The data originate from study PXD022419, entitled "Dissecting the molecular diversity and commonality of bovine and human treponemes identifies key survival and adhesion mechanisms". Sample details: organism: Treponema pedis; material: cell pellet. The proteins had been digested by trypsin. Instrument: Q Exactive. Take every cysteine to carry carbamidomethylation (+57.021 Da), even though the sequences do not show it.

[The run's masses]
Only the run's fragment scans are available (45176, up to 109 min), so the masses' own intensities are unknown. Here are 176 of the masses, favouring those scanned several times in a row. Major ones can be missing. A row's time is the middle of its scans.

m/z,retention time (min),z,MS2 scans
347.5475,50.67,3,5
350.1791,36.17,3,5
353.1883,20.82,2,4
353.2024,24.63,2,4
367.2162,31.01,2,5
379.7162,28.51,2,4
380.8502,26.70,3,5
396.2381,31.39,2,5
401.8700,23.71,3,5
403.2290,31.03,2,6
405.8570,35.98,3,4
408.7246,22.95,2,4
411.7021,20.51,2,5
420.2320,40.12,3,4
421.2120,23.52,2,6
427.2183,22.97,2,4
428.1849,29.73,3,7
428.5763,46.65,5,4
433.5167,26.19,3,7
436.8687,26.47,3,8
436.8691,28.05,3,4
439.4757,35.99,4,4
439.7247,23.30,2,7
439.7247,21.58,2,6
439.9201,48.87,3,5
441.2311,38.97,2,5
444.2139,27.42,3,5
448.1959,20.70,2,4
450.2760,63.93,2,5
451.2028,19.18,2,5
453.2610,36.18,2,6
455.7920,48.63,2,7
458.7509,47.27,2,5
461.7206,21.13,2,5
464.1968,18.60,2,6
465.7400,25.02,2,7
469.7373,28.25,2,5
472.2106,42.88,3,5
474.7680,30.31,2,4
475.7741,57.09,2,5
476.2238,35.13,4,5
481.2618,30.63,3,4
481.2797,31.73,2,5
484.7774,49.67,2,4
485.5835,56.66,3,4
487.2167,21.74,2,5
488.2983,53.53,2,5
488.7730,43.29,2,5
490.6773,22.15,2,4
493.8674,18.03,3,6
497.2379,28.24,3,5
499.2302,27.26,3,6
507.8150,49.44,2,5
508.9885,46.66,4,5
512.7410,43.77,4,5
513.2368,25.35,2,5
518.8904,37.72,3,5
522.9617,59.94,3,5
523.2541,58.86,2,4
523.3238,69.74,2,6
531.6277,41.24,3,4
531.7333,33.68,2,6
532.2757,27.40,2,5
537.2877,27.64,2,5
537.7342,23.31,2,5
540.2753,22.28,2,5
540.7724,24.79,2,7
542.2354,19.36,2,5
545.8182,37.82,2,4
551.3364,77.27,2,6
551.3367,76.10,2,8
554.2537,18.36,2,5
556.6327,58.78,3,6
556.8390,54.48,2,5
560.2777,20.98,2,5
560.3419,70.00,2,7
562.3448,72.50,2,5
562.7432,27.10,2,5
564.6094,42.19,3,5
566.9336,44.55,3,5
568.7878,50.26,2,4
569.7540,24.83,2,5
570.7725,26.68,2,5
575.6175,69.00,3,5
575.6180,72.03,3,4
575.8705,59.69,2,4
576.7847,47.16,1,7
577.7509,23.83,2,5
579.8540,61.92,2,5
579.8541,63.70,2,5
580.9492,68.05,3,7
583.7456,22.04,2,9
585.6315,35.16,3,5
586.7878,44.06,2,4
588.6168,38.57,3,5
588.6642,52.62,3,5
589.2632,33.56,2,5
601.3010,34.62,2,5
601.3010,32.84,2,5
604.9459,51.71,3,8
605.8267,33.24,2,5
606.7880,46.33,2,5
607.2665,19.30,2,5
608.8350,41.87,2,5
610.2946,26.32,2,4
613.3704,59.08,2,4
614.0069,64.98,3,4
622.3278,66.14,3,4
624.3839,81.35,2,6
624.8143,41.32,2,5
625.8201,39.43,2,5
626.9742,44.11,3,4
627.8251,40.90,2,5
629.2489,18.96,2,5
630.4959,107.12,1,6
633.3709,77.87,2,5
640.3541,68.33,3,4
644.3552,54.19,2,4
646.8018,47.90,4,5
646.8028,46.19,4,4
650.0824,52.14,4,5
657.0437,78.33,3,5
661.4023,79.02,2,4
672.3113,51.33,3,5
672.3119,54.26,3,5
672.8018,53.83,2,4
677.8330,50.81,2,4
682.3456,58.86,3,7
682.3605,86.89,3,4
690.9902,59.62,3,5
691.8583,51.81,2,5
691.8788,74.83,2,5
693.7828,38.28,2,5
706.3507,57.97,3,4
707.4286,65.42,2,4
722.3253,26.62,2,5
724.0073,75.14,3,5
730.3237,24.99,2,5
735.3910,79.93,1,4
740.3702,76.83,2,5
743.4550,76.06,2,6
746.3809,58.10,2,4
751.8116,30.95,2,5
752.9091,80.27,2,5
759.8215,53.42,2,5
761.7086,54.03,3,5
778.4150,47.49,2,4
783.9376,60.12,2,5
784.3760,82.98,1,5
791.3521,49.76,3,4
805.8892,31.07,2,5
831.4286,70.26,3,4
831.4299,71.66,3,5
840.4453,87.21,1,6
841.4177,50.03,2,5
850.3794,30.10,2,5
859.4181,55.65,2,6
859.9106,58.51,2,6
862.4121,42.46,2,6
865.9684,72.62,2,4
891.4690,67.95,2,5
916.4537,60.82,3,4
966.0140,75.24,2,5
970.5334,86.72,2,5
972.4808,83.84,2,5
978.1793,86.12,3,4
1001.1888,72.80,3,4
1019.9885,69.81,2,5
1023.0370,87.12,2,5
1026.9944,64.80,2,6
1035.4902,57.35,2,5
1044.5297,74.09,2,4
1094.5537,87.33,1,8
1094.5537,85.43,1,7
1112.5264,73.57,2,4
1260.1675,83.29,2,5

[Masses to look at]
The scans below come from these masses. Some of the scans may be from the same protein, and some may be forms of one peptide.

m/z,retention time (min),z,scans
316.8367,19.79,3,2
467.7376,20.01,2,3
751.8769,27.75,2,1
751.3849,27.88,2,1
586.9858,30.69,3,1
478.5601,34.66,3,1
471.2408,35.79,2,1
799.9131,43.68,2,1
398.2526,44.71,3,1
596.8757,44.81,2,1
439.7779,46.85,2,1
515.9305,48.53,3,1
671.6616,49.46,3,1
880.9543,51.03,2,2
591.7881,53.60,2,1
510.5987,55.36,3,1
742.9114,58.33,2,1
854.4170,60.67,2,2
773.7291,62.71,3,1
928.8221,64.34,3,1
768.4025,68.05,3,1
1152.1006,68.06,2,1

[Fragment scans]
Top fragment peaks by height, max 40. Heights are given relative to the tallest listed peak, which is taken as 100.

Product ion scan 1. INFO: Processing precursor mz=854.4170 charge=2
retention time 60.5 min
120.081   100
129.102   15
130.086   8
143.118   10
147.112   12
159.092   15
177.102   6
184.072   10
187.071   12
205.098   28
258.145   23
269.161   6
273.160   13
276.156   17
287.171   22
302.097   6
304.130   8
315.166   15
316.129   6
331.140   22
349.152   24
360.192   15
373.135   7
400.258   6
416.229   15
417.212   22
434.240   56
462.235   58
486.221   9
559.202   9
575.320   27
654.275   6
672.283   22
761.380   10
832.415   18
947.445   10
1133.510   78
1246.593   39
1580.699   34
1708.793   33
Proposed sequence: FGSGILGEDAGELWEK (confidence 99%)
Protein: 4-carboxymuconolactone decarboxylase (pcaC_2, S6A8Q6, Treponema pedis)
Fragment matches: 120.08: imm F, 1133.51: b12, 462.24: b5, 434.24: a5, 1246.59: b13, 205.10: b2, 575.32: b6, 349.15: b4, 258.15: y2-H2O, 331.14: b4-H2O, 832.42: y7, 276.16: y2, 129.10: y1-H2O, 159.09: imm W, 315.17: int(GSGI), 187.07: int(GE), 147.11: y1, 761.38: b8, 947.45: b10, 130.09: y1-NH3, 373.14: int(GEDA), 316.13: int(WE), 302.10: int(GED), 177.10: a2

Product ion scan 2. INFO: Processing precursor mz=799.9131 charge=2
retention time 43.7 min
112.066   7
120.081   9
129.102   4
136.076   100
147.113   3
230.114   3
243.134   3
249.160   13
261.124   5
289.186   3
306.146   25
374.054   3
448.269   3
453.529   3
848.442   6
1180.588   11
Proposed sequence: AAYIGGAFGTSNSLAAK (confidence 90%)
Protein: Nicotinate phosphoribosyltransferase (TPE_0729, S5ZSX9, Treponema pedis)
Fragment matches: 136.08: imm Y, 306.15: b3, 1180.59: y13, 120.08: imm F, 848.44: y9, 129.10: y1-H2O, 147.11: y1, 289.19: y3

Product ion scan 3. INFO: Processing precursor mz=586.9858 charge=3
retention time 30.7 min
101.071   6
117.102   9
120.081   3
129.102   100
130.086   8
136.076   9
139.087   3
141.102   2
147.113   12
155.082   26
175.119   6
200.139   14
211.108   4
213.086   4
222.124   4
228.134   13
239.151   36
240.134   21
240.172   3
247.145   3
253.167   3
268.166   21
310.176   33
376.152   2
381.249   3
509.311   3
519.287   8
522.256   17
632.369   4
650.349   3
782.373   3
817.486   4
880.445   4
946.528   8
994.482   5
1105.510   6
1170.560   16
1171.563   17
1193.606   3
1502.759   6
Proposed sequence: QKPGILQNTEKPDYK (confidence 99%)
Protein: Putative K(+)-stimulated pyrophosphate-energized sodium pump (hppA, S6A377, Treponema pedis)
Fragment matches: 129.10: y1-H2O, 239.15: b2-H2O, 310.18: y2, 240.13: b2-NH3, 268.17: int(PGI), 522.26: y4, 147.11: y1, 136.08: imm Y, 130.09: y1-NH3, 101.07: a1, 1105.51: y9-NH3, 994.48: y8, 880.45: y7, 650.35: y5, 381.25: int(PGIL), 509.31: int(PGILQ), 376.15: int(PDY)

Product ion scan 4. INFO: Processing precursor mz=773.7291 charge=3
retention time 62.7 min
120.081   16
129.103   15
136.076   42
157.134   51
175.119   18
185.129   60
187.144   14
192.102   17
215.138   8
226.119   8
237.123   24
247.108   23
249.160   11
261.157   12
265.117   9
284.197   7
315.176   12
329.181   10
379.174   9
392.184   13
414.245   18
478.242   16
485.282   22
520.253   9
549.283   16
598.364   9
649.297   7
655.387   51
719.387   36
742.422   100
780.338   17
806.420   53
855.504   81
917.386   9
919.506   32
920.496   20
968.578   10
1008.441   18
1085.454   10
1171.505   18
Proposed sequence: AIVDACETGPATTIISGLAVGM[Oxidation]R (confidence 90%)
Protein: Putative K(+)-stimulated pyrophosphate-energized sodium pump (hppA, S6A377, Treponema pedis)
Fragment matches: 742.42: y8-CH4SO, 855.50: y9-CH4SO, 185.13: b2, 806.42: y8, 157.13: a2, 655.39: y7-CH4SO, 719.39: y7, 919.51: y9, 485.28: y5-CH4SO, 175.12: y1, 414.25: y4-CH4SO, 478.24: y4, 549.28: y5, 315.18: y3-CH4SO, 329.18: int(SGLA), 379.17: y3, 598.36: y6-CH4SO, 226.12: int(GPA), 284.20: b3

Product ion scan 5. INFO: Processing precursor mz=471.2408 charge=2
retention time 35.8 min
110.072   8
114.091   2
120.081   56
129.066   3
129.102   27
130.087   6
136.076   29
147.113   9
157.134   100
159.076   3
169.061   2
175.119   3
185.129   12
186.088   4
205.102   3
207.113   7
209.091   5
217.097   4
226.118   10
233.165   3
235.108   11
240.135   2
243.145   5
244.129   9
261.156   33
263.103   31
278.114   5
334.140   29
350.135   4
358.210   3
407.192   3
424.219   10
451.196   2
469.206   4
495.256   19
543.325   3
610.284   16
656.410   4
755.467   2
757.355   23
Proposed sequence: AIFDAYNK (confidence 99%)
Protein: Putative septation protein SpoVG (spoVG, S6A048, Treponema pedis)
Fragment matches: 157.13: a2, 120.08: imm F, 261.16: y2, 263.10: int(FD), 334.14: int(FDA), 136.08: imm Y, 129.10: y1-H2O, 757.36: y6, 495.26: y4, 610.28: y5, 185.13: b2, 235.11: int(AY), 424.22: y3, 244.13: y2-NH3, 147.11: y1, 207.11: int(AY-CO), 130.09: y1-NH3, 278.11: int(YN), 243.15: y2-H2O, 350.14: int(DAY), 407.19: y3-NH3

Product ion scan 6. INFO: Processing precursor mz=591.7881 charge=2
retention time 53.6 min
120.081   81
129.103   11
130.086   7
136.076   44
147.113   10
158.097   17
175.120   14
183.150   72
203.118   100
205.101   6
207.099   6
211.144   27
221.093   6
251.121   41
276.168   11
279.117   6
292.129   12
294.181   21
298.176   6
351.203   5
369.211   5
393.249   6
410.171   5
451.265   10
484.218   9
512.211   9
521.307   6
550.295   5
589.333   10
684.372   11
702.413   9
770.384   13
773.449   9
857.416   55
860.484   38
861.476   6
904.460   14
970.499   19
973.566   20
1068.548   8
Proposed sequence: FMGYYGAVFK (confidence 99%)
Protein: 4-carboxymuconolactone decarboxylase (pcaC_2, S6A8Q6, Treponema pedis)
Fragment matches: 120.08: imm F, 136.08: imm Y, 251.12: a2, 294.18: y2, 904.46: y8, 292.13: int(YGA), 129.10: y1-H2O, 684.37: y6, 147.11: y1, 130.09: y1-NH3, 279.12: b2, 521.31: y5, 393.25: y3
Likely co-fragmented peptide: IPLSAIIAETR, charge 2, m/z 592.36; its peaks: 175.12: y1, 211.14: b2, 276.17: y2, 589.33: y5, 702.41: y6, 773.45: y7, 860.48: y8, 973.57: y9

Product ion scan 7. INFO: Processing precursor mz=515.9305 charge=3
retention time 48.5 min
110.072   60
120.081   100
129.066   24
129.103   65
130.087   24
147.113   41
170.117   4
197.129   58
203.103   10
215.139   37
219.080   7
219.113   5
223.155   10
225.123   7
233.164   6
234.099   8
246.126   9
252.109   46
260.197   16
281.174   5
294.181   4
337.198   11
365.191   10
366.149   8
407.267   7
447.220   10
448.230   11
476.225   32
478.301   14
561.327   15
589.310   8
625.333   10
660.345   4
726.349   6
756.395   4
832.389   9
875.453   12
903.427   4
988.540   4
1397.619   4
Proposed sequence: EIGGHIADGAM[Oxidation]AFLK (confidence 90%)
Protein: Putative K(+)-stimulated pyrophosphate-energized sodium pump (hppA, S6A377, Treponema pedis)
Fragment matches: 120.08: imm F, 129.10: y1-H2O, 110.07: imm H, 252.11: int(GGH), 147.11: y1, 215.14: a2, 476.23: b5-H2O, 129.07: int(GA), 130.09: y1-NH3, 260.20: y2, 478.30: y4, 365.19: int(IGGH), 625.33: y5, 832.39: b9-H2O, 589.31: b6-H2O, 366.15: int(M[Oxidation]AF), 219.08: int(AM[Oxidation]), 225.12: b2-H2O, 407.27: y3, 219.11: int(AF), 660.35: b7-H2O, 988.54: y10-CH4SO, 903.43: b10-H2O

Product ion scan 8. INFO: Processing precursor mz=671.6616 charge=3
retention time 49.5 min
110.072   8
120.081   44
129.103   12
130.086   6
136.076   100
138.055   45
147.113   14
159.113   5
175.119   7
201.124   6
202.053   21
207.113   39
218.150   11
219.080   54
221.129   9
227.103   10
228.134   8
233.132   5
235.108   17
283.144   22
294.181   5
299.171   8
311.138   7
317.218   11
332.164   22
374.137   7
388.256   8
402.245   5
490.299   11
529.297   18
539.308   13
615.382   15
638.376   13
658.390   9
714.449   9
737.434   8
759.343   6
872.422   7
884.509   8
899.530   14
Proposed sequence: AYASVTFDNCFVVHNIR (confidence 90%)
Protein: Putative septation protein SpoVG (spoVG, S6A048, Treponema pedis)
Fragment matches: 136.08: imm Y, 120.08: imm F, 207.11: a2, 235.11: b2, 539.31: y4, 638.38: y5, 737.43: y6, 884.51: y7, 228.13: int(NI), 110.07: imm H, 175.12: y1, 201.12: int(VT), 402.25: y3
Likely co-fragmented peptide: AM[Oxidation]LLNAVGGIAVAK, charge 2, m/z 672.39; its peaks: 147.11: y1, 218.15: y2, 219.08: b2, 317.22: y3, 332.16: b3, 388.26: y4, 615.38: y7, 714.45: y8, 899.53: y10

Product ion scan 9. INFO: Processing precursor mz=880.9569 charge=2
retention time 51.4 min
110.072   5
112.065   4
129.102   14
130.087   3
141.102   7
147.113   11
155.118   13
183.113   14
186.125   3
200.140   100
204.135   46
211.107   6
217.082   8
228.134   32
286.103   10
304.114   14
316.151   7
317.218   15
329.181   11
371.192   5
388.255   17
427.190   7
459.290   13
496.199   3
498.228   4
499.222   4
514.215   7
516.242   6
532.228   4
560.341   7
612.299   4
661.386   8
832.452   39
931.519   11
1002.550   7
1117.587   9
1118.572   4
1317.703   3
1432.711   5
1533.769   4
Proposed sequence: NITDSLDAVGNTTAAIGK (confidence 99%)
Protein: Putative K(+)-stimulated pyrophosphate-energized sodium pump (hppA, S6A377, Treponema pedis)
Fragment matches: 200.14: a2, 204.14: y2, 832.45: y9, 228.13: b2, 388.26: y4, 317.22: y3, 129.10: y1-H2O, 304.11: int(TDS), 459.29: y5, 931.52: y10, 147.11: y1, 329.18: b3, 286.10: int(TDS-H2O), 1117.59: y12, 217.08: int(TD), 661.39: y7, 514.22: b5-NH3, 560.34: y6, 316.15: int(DSL), 427.19: b4-NH3, 1002.55: y11, 211.11: b2-NH3, 1432.71: y15, 1533.77: y16, 1317.70: y14, 130.09: y1-NH3, 186.13: y2-H2O

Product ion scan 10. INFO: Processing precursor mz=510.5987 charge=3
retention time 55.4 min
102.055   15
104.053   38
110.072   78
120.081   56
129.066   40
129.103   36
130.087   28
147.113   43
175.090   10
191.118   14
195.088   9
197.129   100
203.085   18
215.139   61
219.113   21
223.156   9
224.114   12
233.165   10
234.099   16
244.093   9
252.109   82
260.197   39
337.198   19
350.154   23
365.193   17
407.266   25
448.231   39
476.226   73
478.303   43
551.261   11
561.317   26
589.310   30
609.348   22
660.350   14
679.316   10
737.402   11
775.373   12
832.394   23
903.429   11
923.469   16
Against scan 7, the neutral mass is about 16.00 Da lighter. The peaks in common include that scan's y1, y2, y3 and y4. Shifted by that mass: scan 7's y5 to 609.35.
Proposed sequence: EIGGHIADGAMAFLK (confidence 99%)
Protein: Putative K(+)-stimulated pyrophosphate-energized sodium pump (hppA, S6A377, Treponema pedis)
Fragment matches: 252.11: int(GGH), 110.07: imm H, 476.23: b5-H2O, 215.14: a2, 120.08: imm F, 478.30: y4, 147.11: y1, 129.07: int(GA), 260.20: y2, 104.05: imm M, 129.10: y1-H2O, 589.31: b6-H2O, 130.09: y1-NH3, 407.27: y3, 350.15: int(MAF), 832.39: b9-H2O, 609.35: y5, 219.11: int(AF), 203.09: int(AM), 365.19: int(IGGH), 923.47: y9, 102.06: a1, 660.35: b7-H2O, 191.12: int(AF-CO), 775.37: b8-H2O, 903.43: b10-H2O, 737.40: y7, 175.09: int(AM-CO), 244.09: int(ADG), 195.09: int(GH)

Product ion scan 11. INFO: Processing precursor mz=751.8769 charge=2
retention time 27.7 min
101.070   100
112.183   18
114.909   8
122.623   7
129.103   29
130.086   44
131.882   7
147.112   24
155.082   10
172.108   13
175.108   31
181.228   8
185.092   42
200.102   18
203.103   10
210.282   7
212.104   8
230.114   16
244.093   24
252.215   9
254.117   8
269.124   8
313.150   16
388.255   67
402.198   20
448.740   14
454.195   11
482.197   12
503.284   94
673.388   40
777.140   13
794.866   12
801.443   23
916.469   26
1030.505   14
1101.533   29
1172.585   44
Proposed sequence: TTQAANDQGLN[Deamidated]GALK (confidence 99%)
Protein: Putative K(+)-stimulated pyrophosphate-energized sodium pump (hppA, S6A377, Treponema pedis)
Fragment matches: 101.07: imm Q, 503.28: y5, 388.26: y4, 130.09: y1-NH3, 1172.59: y12, 185.09: b2-H2O, 673.39: y7, 175.11: a2, 129.10: y1-H2O, 916.47: y9, 147.11: y1, 244.09: int(DQ), 801.44: y8, 402.20: b4, 200.10: int(QA), 230.11: int(TQ), 313.15: b3-H2O, 1030.51: y10, 172.11: int(QA-CO), 203.10: b2, 212.10: int(TQ-H2O)

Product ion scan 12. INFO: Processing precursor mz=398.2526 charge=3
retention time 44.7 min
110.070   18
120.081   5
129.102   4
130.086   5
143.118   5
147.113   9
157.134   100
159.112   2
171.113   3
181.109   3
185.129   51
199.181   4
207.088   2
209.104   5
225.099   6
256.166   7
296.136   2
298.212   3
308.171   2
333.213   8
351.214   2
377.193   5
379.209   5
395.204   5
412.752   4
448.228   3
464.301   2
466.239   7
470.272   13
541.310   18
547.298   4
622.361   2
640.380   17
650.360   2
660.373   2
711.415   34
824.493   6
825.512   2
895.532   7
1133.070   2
Proposed sequence: ALIALAVAHSVK (confidence 99%)
Protein: 4-carboxymuconolactone decarboxylase (pcaC_2, S6A8Q6, Treponema pedis)
Fragment matches: 157.13: a2, 185.13: b2, 711.42: y7, 110.07: imm H, 541.31: y5, 640.38: y6, 470.27: y4, 147.11: y1, 333.21: y3, 256.17: int(ALA), 895.53: y9, 225.10: int(HS), 824.49: y8, 395.20: int(VAHS), 143.12: int(AV-CO), 379.21: int(AVAH), 209.10: int(AH), 130.09: y1-NH3, 129.10: y1-H2O, 412.75: y8(2+), 298.21: b3, 181.11: int(AH-CO), 171.11: int(AV), 296.14: int(AHS), 207.09: int(HS-H2O), 308.17: int(VAH), 622.36: y6-H2O

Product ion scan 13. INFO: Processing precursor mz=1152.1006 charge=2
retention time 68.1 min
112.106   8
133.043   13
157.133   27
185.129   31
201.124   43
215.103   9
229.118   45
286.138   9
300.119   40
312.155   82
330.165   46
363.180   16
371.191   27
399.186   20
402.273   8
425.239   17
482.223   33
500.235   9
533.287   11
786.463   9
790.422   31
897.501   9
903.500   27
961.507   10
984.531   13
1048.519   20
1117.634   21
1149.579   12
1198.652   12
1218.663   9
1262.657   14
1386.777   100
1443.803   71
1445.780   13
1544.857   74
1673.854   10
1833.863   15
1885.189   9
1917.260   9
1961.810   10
Proposed sequence: AIVDACETGPATTIISGLAVGMR (confidence 90%)
Protein: Putative K(+)-stimulated pyrophosphate-energized sodium pump (hppA, S6A377, Treponema pedis)
Fragment matches: 1386.78: y14, 1544.86: y16, 1443.80: y15, 201.12: int(IS), 790.42: y8, 185.13: b2, 371.19: int(PATT), 903.50: y9, 157.13: a2, 1117.63: y11, 363.18: y3, 133.04: imm C(cam), 533.29: y5, 286.14: int(VDA), 215.10: int(VD)

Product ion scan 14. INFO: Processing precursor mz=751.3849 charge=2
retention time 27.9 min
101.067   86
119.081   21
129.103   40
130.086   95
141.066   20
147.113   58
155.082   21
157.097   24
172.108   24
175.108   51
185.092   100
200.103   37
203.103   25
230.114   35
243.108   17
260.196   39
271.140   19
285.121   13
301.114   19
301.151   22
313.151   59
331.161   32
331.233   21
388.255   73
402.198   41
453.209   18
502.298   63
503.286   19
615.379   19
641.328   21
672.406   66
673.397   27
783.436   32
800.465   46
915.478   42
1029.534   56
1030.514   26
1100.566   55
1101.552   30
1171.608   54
Compared with scan 11, the neutral mass is about 0.98 Da lighter. Recurring here: that scan's b2, b4, y1 and y4. Moved by the same mass: that scan's y5 to 502.30, y7 to 672.41, y8 to 800.47, y9 to 915.48, y10 to 1029.53.
Proposed sequence: TTQAANDQGLNGALK (confidence 99%)
Protein: Putative K(+)-stimulated pyrophosphate-energized sodium pump (hppA, S6A377, Treponema pedis)
Fragment matches: 185.09: b2-H2O, 130.09: y1-NH3, 388.26: y4, 672.41: y7, 502.30: y5, 313.15: b3-H2O, 147.11: y1, 1029.53: y10, 1100.57: y11, 1171.61: y12, 175.11: a2, 800.47: y8, 915.48: y9, 402.20: b4, 129.10: y1-H2O, 260.20: y2, 200.10: int(QA), 230.11: int(TQ), 783.44: y8-NH3, 331.16: b3, 203.10: b2, 172.11: int(QA-CO), 301.15: int(TQA), 641.33: y13-H2O(2+), 331.23: y3, 271.14: int(QAA), 615.38: y6, 301.11: int(AND), 243.11: int(NGA)

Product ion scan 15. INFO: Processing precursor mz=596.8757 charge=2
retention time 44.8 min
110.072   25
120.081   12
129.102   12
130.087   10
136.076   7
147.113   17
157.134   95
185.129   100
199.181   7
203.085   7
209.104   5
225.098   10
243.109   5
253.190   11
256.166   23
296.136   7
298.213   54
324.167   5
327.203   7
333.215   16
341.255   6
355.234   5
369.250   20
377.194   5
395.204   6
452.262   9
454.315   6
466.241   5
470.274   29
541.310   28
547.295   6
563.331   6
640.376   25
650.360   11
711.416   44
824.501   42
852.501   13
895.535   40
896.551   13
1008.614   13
Same neutral mass as scan 12, in a different charge state and at about the same time. The peaks in common include that scan's y1, y3, y4, y5, y6, y7, y8 and y9.
Proposed sequence: ALIALAVAHSVK (confidence 99%)
Protein: 4-carboxymuconolactone decarboxylase (pcaC_2, S6A8Q6, Treponema pedis)
Fragment matches: 185.13: b2, 157.13: a2, 298.21: b3, 711.42: y7, 824.50: y8, 895.54: y9, 470.27: y4, 541.31: y5, 110.07: imm H, 640.38: y6, 256.17: int(ALA), 369.25: b4, 147.11: y1, 333.22: y3, 1008.61: y10, 129.10: y1-H2O, 225.10: int(HS), 130.09: y1-NH3, 452.26: y4-H2O, 296.14: int(AHS), 341.26: a4, 395.20: int(VAHS), 355.23: int(ALAV), 324.17: int(HSV), 209.10: int(AH)

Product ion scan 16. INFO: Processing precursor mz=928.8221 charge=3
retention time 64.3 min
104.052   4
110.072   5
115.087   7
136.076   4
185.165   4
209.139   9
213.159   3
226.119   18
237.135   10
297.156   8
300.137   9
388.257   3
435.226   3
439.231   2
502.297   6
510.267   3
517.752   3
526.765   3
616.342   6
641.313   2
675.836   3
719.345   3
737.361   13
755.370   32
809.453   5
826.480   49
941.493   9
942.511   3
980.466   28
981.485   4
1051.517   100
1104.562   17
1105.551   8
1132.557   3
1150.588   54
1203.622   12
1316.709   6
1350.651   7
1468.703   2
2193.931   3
Proposed sequence: no reliable match
A peptide near this m/z would explain some peaks: HVISSGSSPQAVMSVLVYDPLNNAGLK, charge 3, m/z 928.49; its peaks: 237.14: b2, 388.26: y4, 502.30: y5, 616.34: y6, 755.37: b8, 826.48: y8, 1051.52: b11, 1104.56: y10, 1150.59: b12

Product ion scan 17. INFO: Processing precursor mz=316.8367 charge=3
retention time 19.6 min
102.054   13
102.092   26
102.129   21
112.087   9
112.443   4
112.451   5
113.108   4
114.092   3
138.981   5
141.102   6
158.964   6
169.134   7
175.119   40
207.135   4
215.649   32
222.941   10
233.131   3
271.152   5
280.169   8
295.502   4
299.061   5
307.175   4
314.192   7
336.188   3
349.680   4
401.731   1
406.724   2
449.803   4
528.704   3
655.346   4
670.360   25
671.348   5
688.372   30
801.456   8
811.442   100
Proposed sequence: M[Oxidation]IEEVRR (confidence 99%)
Protein: Putative K(+)-stimulated pyrophosphate-energized sodium pump (hppA, S6A377, Treponema pedis)
Fragment matches: 175.12: y1, 215.65: y3(2+), 688.37: y5, 670.36: y5-H2O, 102.05: imm E, 112.09: imm R-NH3, 801.46: y6, 280.17: y4(2+), 314.19: y2-NH3, 671.35: y5-NH3, 295.50: precursor-CH4SO(3+), 207.14: y3-NH3(2+), 233.13: a2

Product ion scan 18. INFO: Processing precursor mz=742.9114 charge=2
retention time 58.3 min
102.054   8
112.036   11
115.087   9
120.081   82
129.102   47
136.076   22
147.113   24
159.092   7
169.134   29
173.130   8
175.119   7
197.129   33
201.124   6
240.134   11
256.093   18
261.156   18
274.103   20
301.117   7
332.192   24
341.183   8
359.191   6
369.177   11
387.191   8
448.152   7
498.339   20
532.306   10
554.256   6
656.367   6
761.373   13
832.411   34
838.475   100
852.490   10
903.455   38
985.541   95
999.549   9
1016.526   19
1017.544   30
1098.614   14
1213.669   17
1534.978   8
Proposed sequence: EGSLIFPNEPLIR (confidence 99%)
Protein: Nicotinate phosphoribosyltransferase (TPE_0729, S5ZSX9, Treponema pedis)
Fragment matches: 838.48: y7, 985.54: y8, 120.08: imm F, 274.10: b3, 498.34: y4, 256.09: b3-H2O, 1098.61: y9, 369.18: b4-H2O, 387.19: b4, 102.05: a1, 173.13: int(SL-CO), 175.12: y1, 359.19: a4, 201.12: int(SL)
Likely co-fragmented peptide: EKLGVEITFPVIAANDSIANK, charge 3, m/z 743.74; its peaks: 147.11: y1, 261.16: y2, 332.19: y3, 532.31: y5, 761.37: y7, 832.41: y8, 903.46: y9

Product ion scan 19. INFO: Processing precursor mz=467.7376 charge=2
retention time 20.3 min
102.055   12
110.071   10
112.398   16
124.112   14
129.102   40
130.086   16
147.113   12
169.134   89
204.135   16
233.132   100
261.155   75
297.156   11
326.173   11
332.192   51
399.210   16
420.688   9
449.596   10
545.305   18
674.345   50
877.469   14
Proposed sequence: M[Oxidation]IEGGVAGGK (confidence 99%)
Protein: Putative K(+)-stimulated pyrophosphate-energized sodium pump (hppA, S6A377, Treponema pedis)
Fragment matches: 233.13: a2, 261.16: y3, 332.19: y4, 674.35: y8, 129.10: y1-H2O, 545.31: y7, 204.14: y2, 130.09: y1-NH3, 102.06: imm E, 147.11: y1, 326.17: b3-CH4SO

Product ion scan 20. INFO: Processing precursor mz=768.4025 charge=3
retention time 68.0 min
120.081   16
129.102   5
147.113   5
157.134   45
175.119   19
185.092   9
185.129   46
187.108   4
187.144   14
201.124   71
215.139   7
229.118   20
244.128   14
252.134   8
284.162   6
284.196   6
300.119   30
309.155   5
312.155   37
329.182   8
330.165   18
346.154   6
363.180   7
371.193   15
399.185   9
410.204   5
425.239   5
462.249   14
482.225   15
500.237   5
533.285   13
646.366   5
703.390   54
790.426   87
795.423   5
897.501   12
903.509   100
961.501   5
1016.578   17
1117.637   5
Same neutral mass as scan 13, in a different charge state and at about the same time. Shared peaks include that scan's b2, y3, y5, y8, y9 and y11.
Proposed sequence: AIVDACETGPATTIISGLAVGMR (confidence 90%)
Protein: Putative K(+)-stimulated pyrophosphate-energized sodium pump (hppA, S6A377, Treponema pedis)
Fragment matches: 903.51: y9, 790.43: y8, 201.12: int(IS), 703.39: y7, 185.13: b2, 157.13: a2, 175.12: y1, 1016.58: y10, 371.19: int(PATT), 462.25: y4, 187.14: int(TI-CO), 533.29: y5, 329.18: int(SGLA), 363.18: y3, 215.14: int(TI), 346.15: y3-NH3, 284.20: b3, 646.37: y6, 1117.64: y11

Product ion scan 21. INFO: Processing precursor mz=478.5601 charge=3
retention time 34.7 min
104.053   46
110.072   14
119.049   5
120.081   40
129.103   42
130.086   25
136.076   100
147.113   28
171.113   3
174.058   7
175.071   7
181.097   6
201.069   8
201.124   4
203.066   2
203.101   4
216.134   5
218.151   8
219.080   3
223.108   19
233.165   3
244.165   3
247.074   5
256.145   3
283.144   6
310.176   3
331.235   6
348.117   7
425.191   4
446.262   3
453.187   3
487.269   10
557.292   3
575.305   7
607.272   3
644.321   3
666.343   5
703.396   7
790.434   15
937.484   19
Proposed sequence: MDSYFSKEDLAK (confidence 99%)
Protein: 4-carboxymuconolactone decarboxylase (pcaC_2, S6A8Q6, Treponema pedis)
Fragment matches: 136.08: imm Y, 104.05: imm M, 129.10: y1-H2O, 120.08: imm F, 147.11: y1, 130.09: y1-NH3, 790.43: y7, 218.15: y2, 703.40: y6, 575.31: y5, 175.07: int(DS-CO), 331.24: y3, 247.07: b2, 216.13: int(SK), 201.12: y2-NH3, 446.26: y4, 219.08: a2, 557.29: y5-H2O, 203.07: int(DS)

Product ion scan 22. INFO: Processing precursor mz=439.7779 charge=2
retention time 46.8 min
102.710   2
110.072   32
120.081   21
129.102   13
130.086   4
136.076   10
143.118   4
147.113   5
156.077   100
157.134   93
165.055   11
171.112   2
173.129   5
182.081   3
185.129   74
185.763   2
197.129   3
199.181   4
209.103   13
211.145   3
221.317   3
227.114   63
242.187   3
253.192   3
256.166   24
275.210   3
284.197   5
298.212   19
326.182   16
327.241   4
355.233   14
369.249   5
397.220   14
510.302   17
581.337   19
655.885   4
Compared with scan 12, the neutral mass is about 314.19 Da lighter. Recurring here: scan 12's b2 and b3. Moved by the same mass: scan 12's y4 to 156.08 (y1 here), y5 to 227.11 (y2 here), y6 to 326.18 (y3 here), y7 to 397.22 (y4 here), y8 to 510.30 (y5 here).
Proposed sequence: ALIALAVAH (confidence 99%)
Protein: 4-carboxymuconolactone decarboxylase (pcaC_2, S6A8Q6, Treponema pedis)
Fragment matches: 156.08: y1, 157.13: a2, 185.13: b2, 227.11: y2, 110.07: imm H, 256.17: int(ALA), 298.21: b3, 581.34: y6, 510.30: y5, 326.18: y3, 397.22: y4, 355.23: int(ALAV), 209.10: y2-H2O, 284.20: int(LAV), 369.25: b4, 143.12: int(AV-CO), 171.11: int(AV)

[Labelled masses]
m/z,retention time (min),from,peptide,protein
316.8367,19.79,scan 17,M[Oxidation]IEEVRR,hppA
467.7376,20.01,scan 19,M[Oxidation]IEGGVAGGK,hppA
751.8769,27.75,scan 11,TTQAANDQGLN[Deamidated]GALK,hppA
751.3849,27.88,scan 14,TTQAANDQGLNGALK,hppA
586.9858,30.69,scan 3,QKPGILQNTEKPDYK,hppA
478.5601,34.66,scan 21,MDSYFSKEDLAK,4-carboxymuconolactone decarboxylase (S6A8Q6)
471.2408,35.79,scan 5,AIFDAYNK,spoVG
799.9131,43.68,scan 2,AAYIGGAFGTSNSLAAK,Nicotinate phosphoribosyltransferase (S5ZSX9)
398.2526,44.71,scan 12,ALIALAVAHSVK,4-carboxymuconolactone decarboxylase (S6A8Q6)
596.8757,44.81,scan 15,ALIALAVAHSVK,4-carboxymuconolactone decarboxylase (S6A8Q6)
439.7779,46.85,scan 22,ALIALAVAH,4-carboxymuconolactone decarboxylase (S6A8Q6)
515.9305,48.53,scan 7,EIGGHIADGAM[Oxidation]AFLK,hppA
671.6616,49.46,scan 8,AYASVTFDNCFVVHNIR,spoVG
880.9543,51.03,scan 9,NITDSLDAVGNTTAAIGK,hppA
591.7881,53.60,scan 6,FMGYYGAVFK,4-carboxymuconolactone decarboxylase (S6A8Q6)
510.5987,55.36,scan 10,EIGGHIADGAMAFLK,hppA
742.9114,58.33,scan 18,EGSLIFPNEPLIR,Nicotinate phosphoribosyltransferase (S5ZSX9)
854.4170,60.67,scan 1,FGSGILGEDAGELWEK,4-carboxymuconolactone decarboxylase (S6A8Q6)
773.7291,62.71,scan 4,AIVDACETGPATTIISGLAVGM[Oxidation]R,hppA
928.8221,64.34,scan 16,unknown,-
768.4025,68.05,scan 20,AIVDACETGPATTIISGLAVGMR,hppA
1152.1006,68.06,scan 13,AIVDACETGPATTIISGLAVGMR,hppA

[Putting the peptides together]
- Scans 1, 6, 12, 15, 21 and 22: 5 peptides of 4-carboxymuconolactone decarboxylase (pcaC_2, S6A8Q6, Treponema pedis). These scans cover residues 1-38 and 48-59 of its 113 residues.
- Scans 2 and 18: 2 peptides of Nicotinate phosphoribosyltransferase (TPE_0729, S5ZSX9, Treponema pedis). These scans cover residues 97-109 and 170-186 of its 480 residues.
- Scans 3, 4, 7, 9, 10, 11, 13, 14, 17, 19 and 20: 7 peptides of Putative K(+)-stimulated pyrophosphate-energized sodium pump (hppA, S6A377, Treponema pedis). These scans cover residues 66-80, 137-151, 397-419, 486-503, 566-572, 576-590 and 658-667 of its 716 residues.
- Scans 5 and 8: 2 peptides of Putative septation protein SpoVG (spoVG, S6A048, Treponema pedis). These scans cover residues 19-35 and 75-82 of its 84 residues.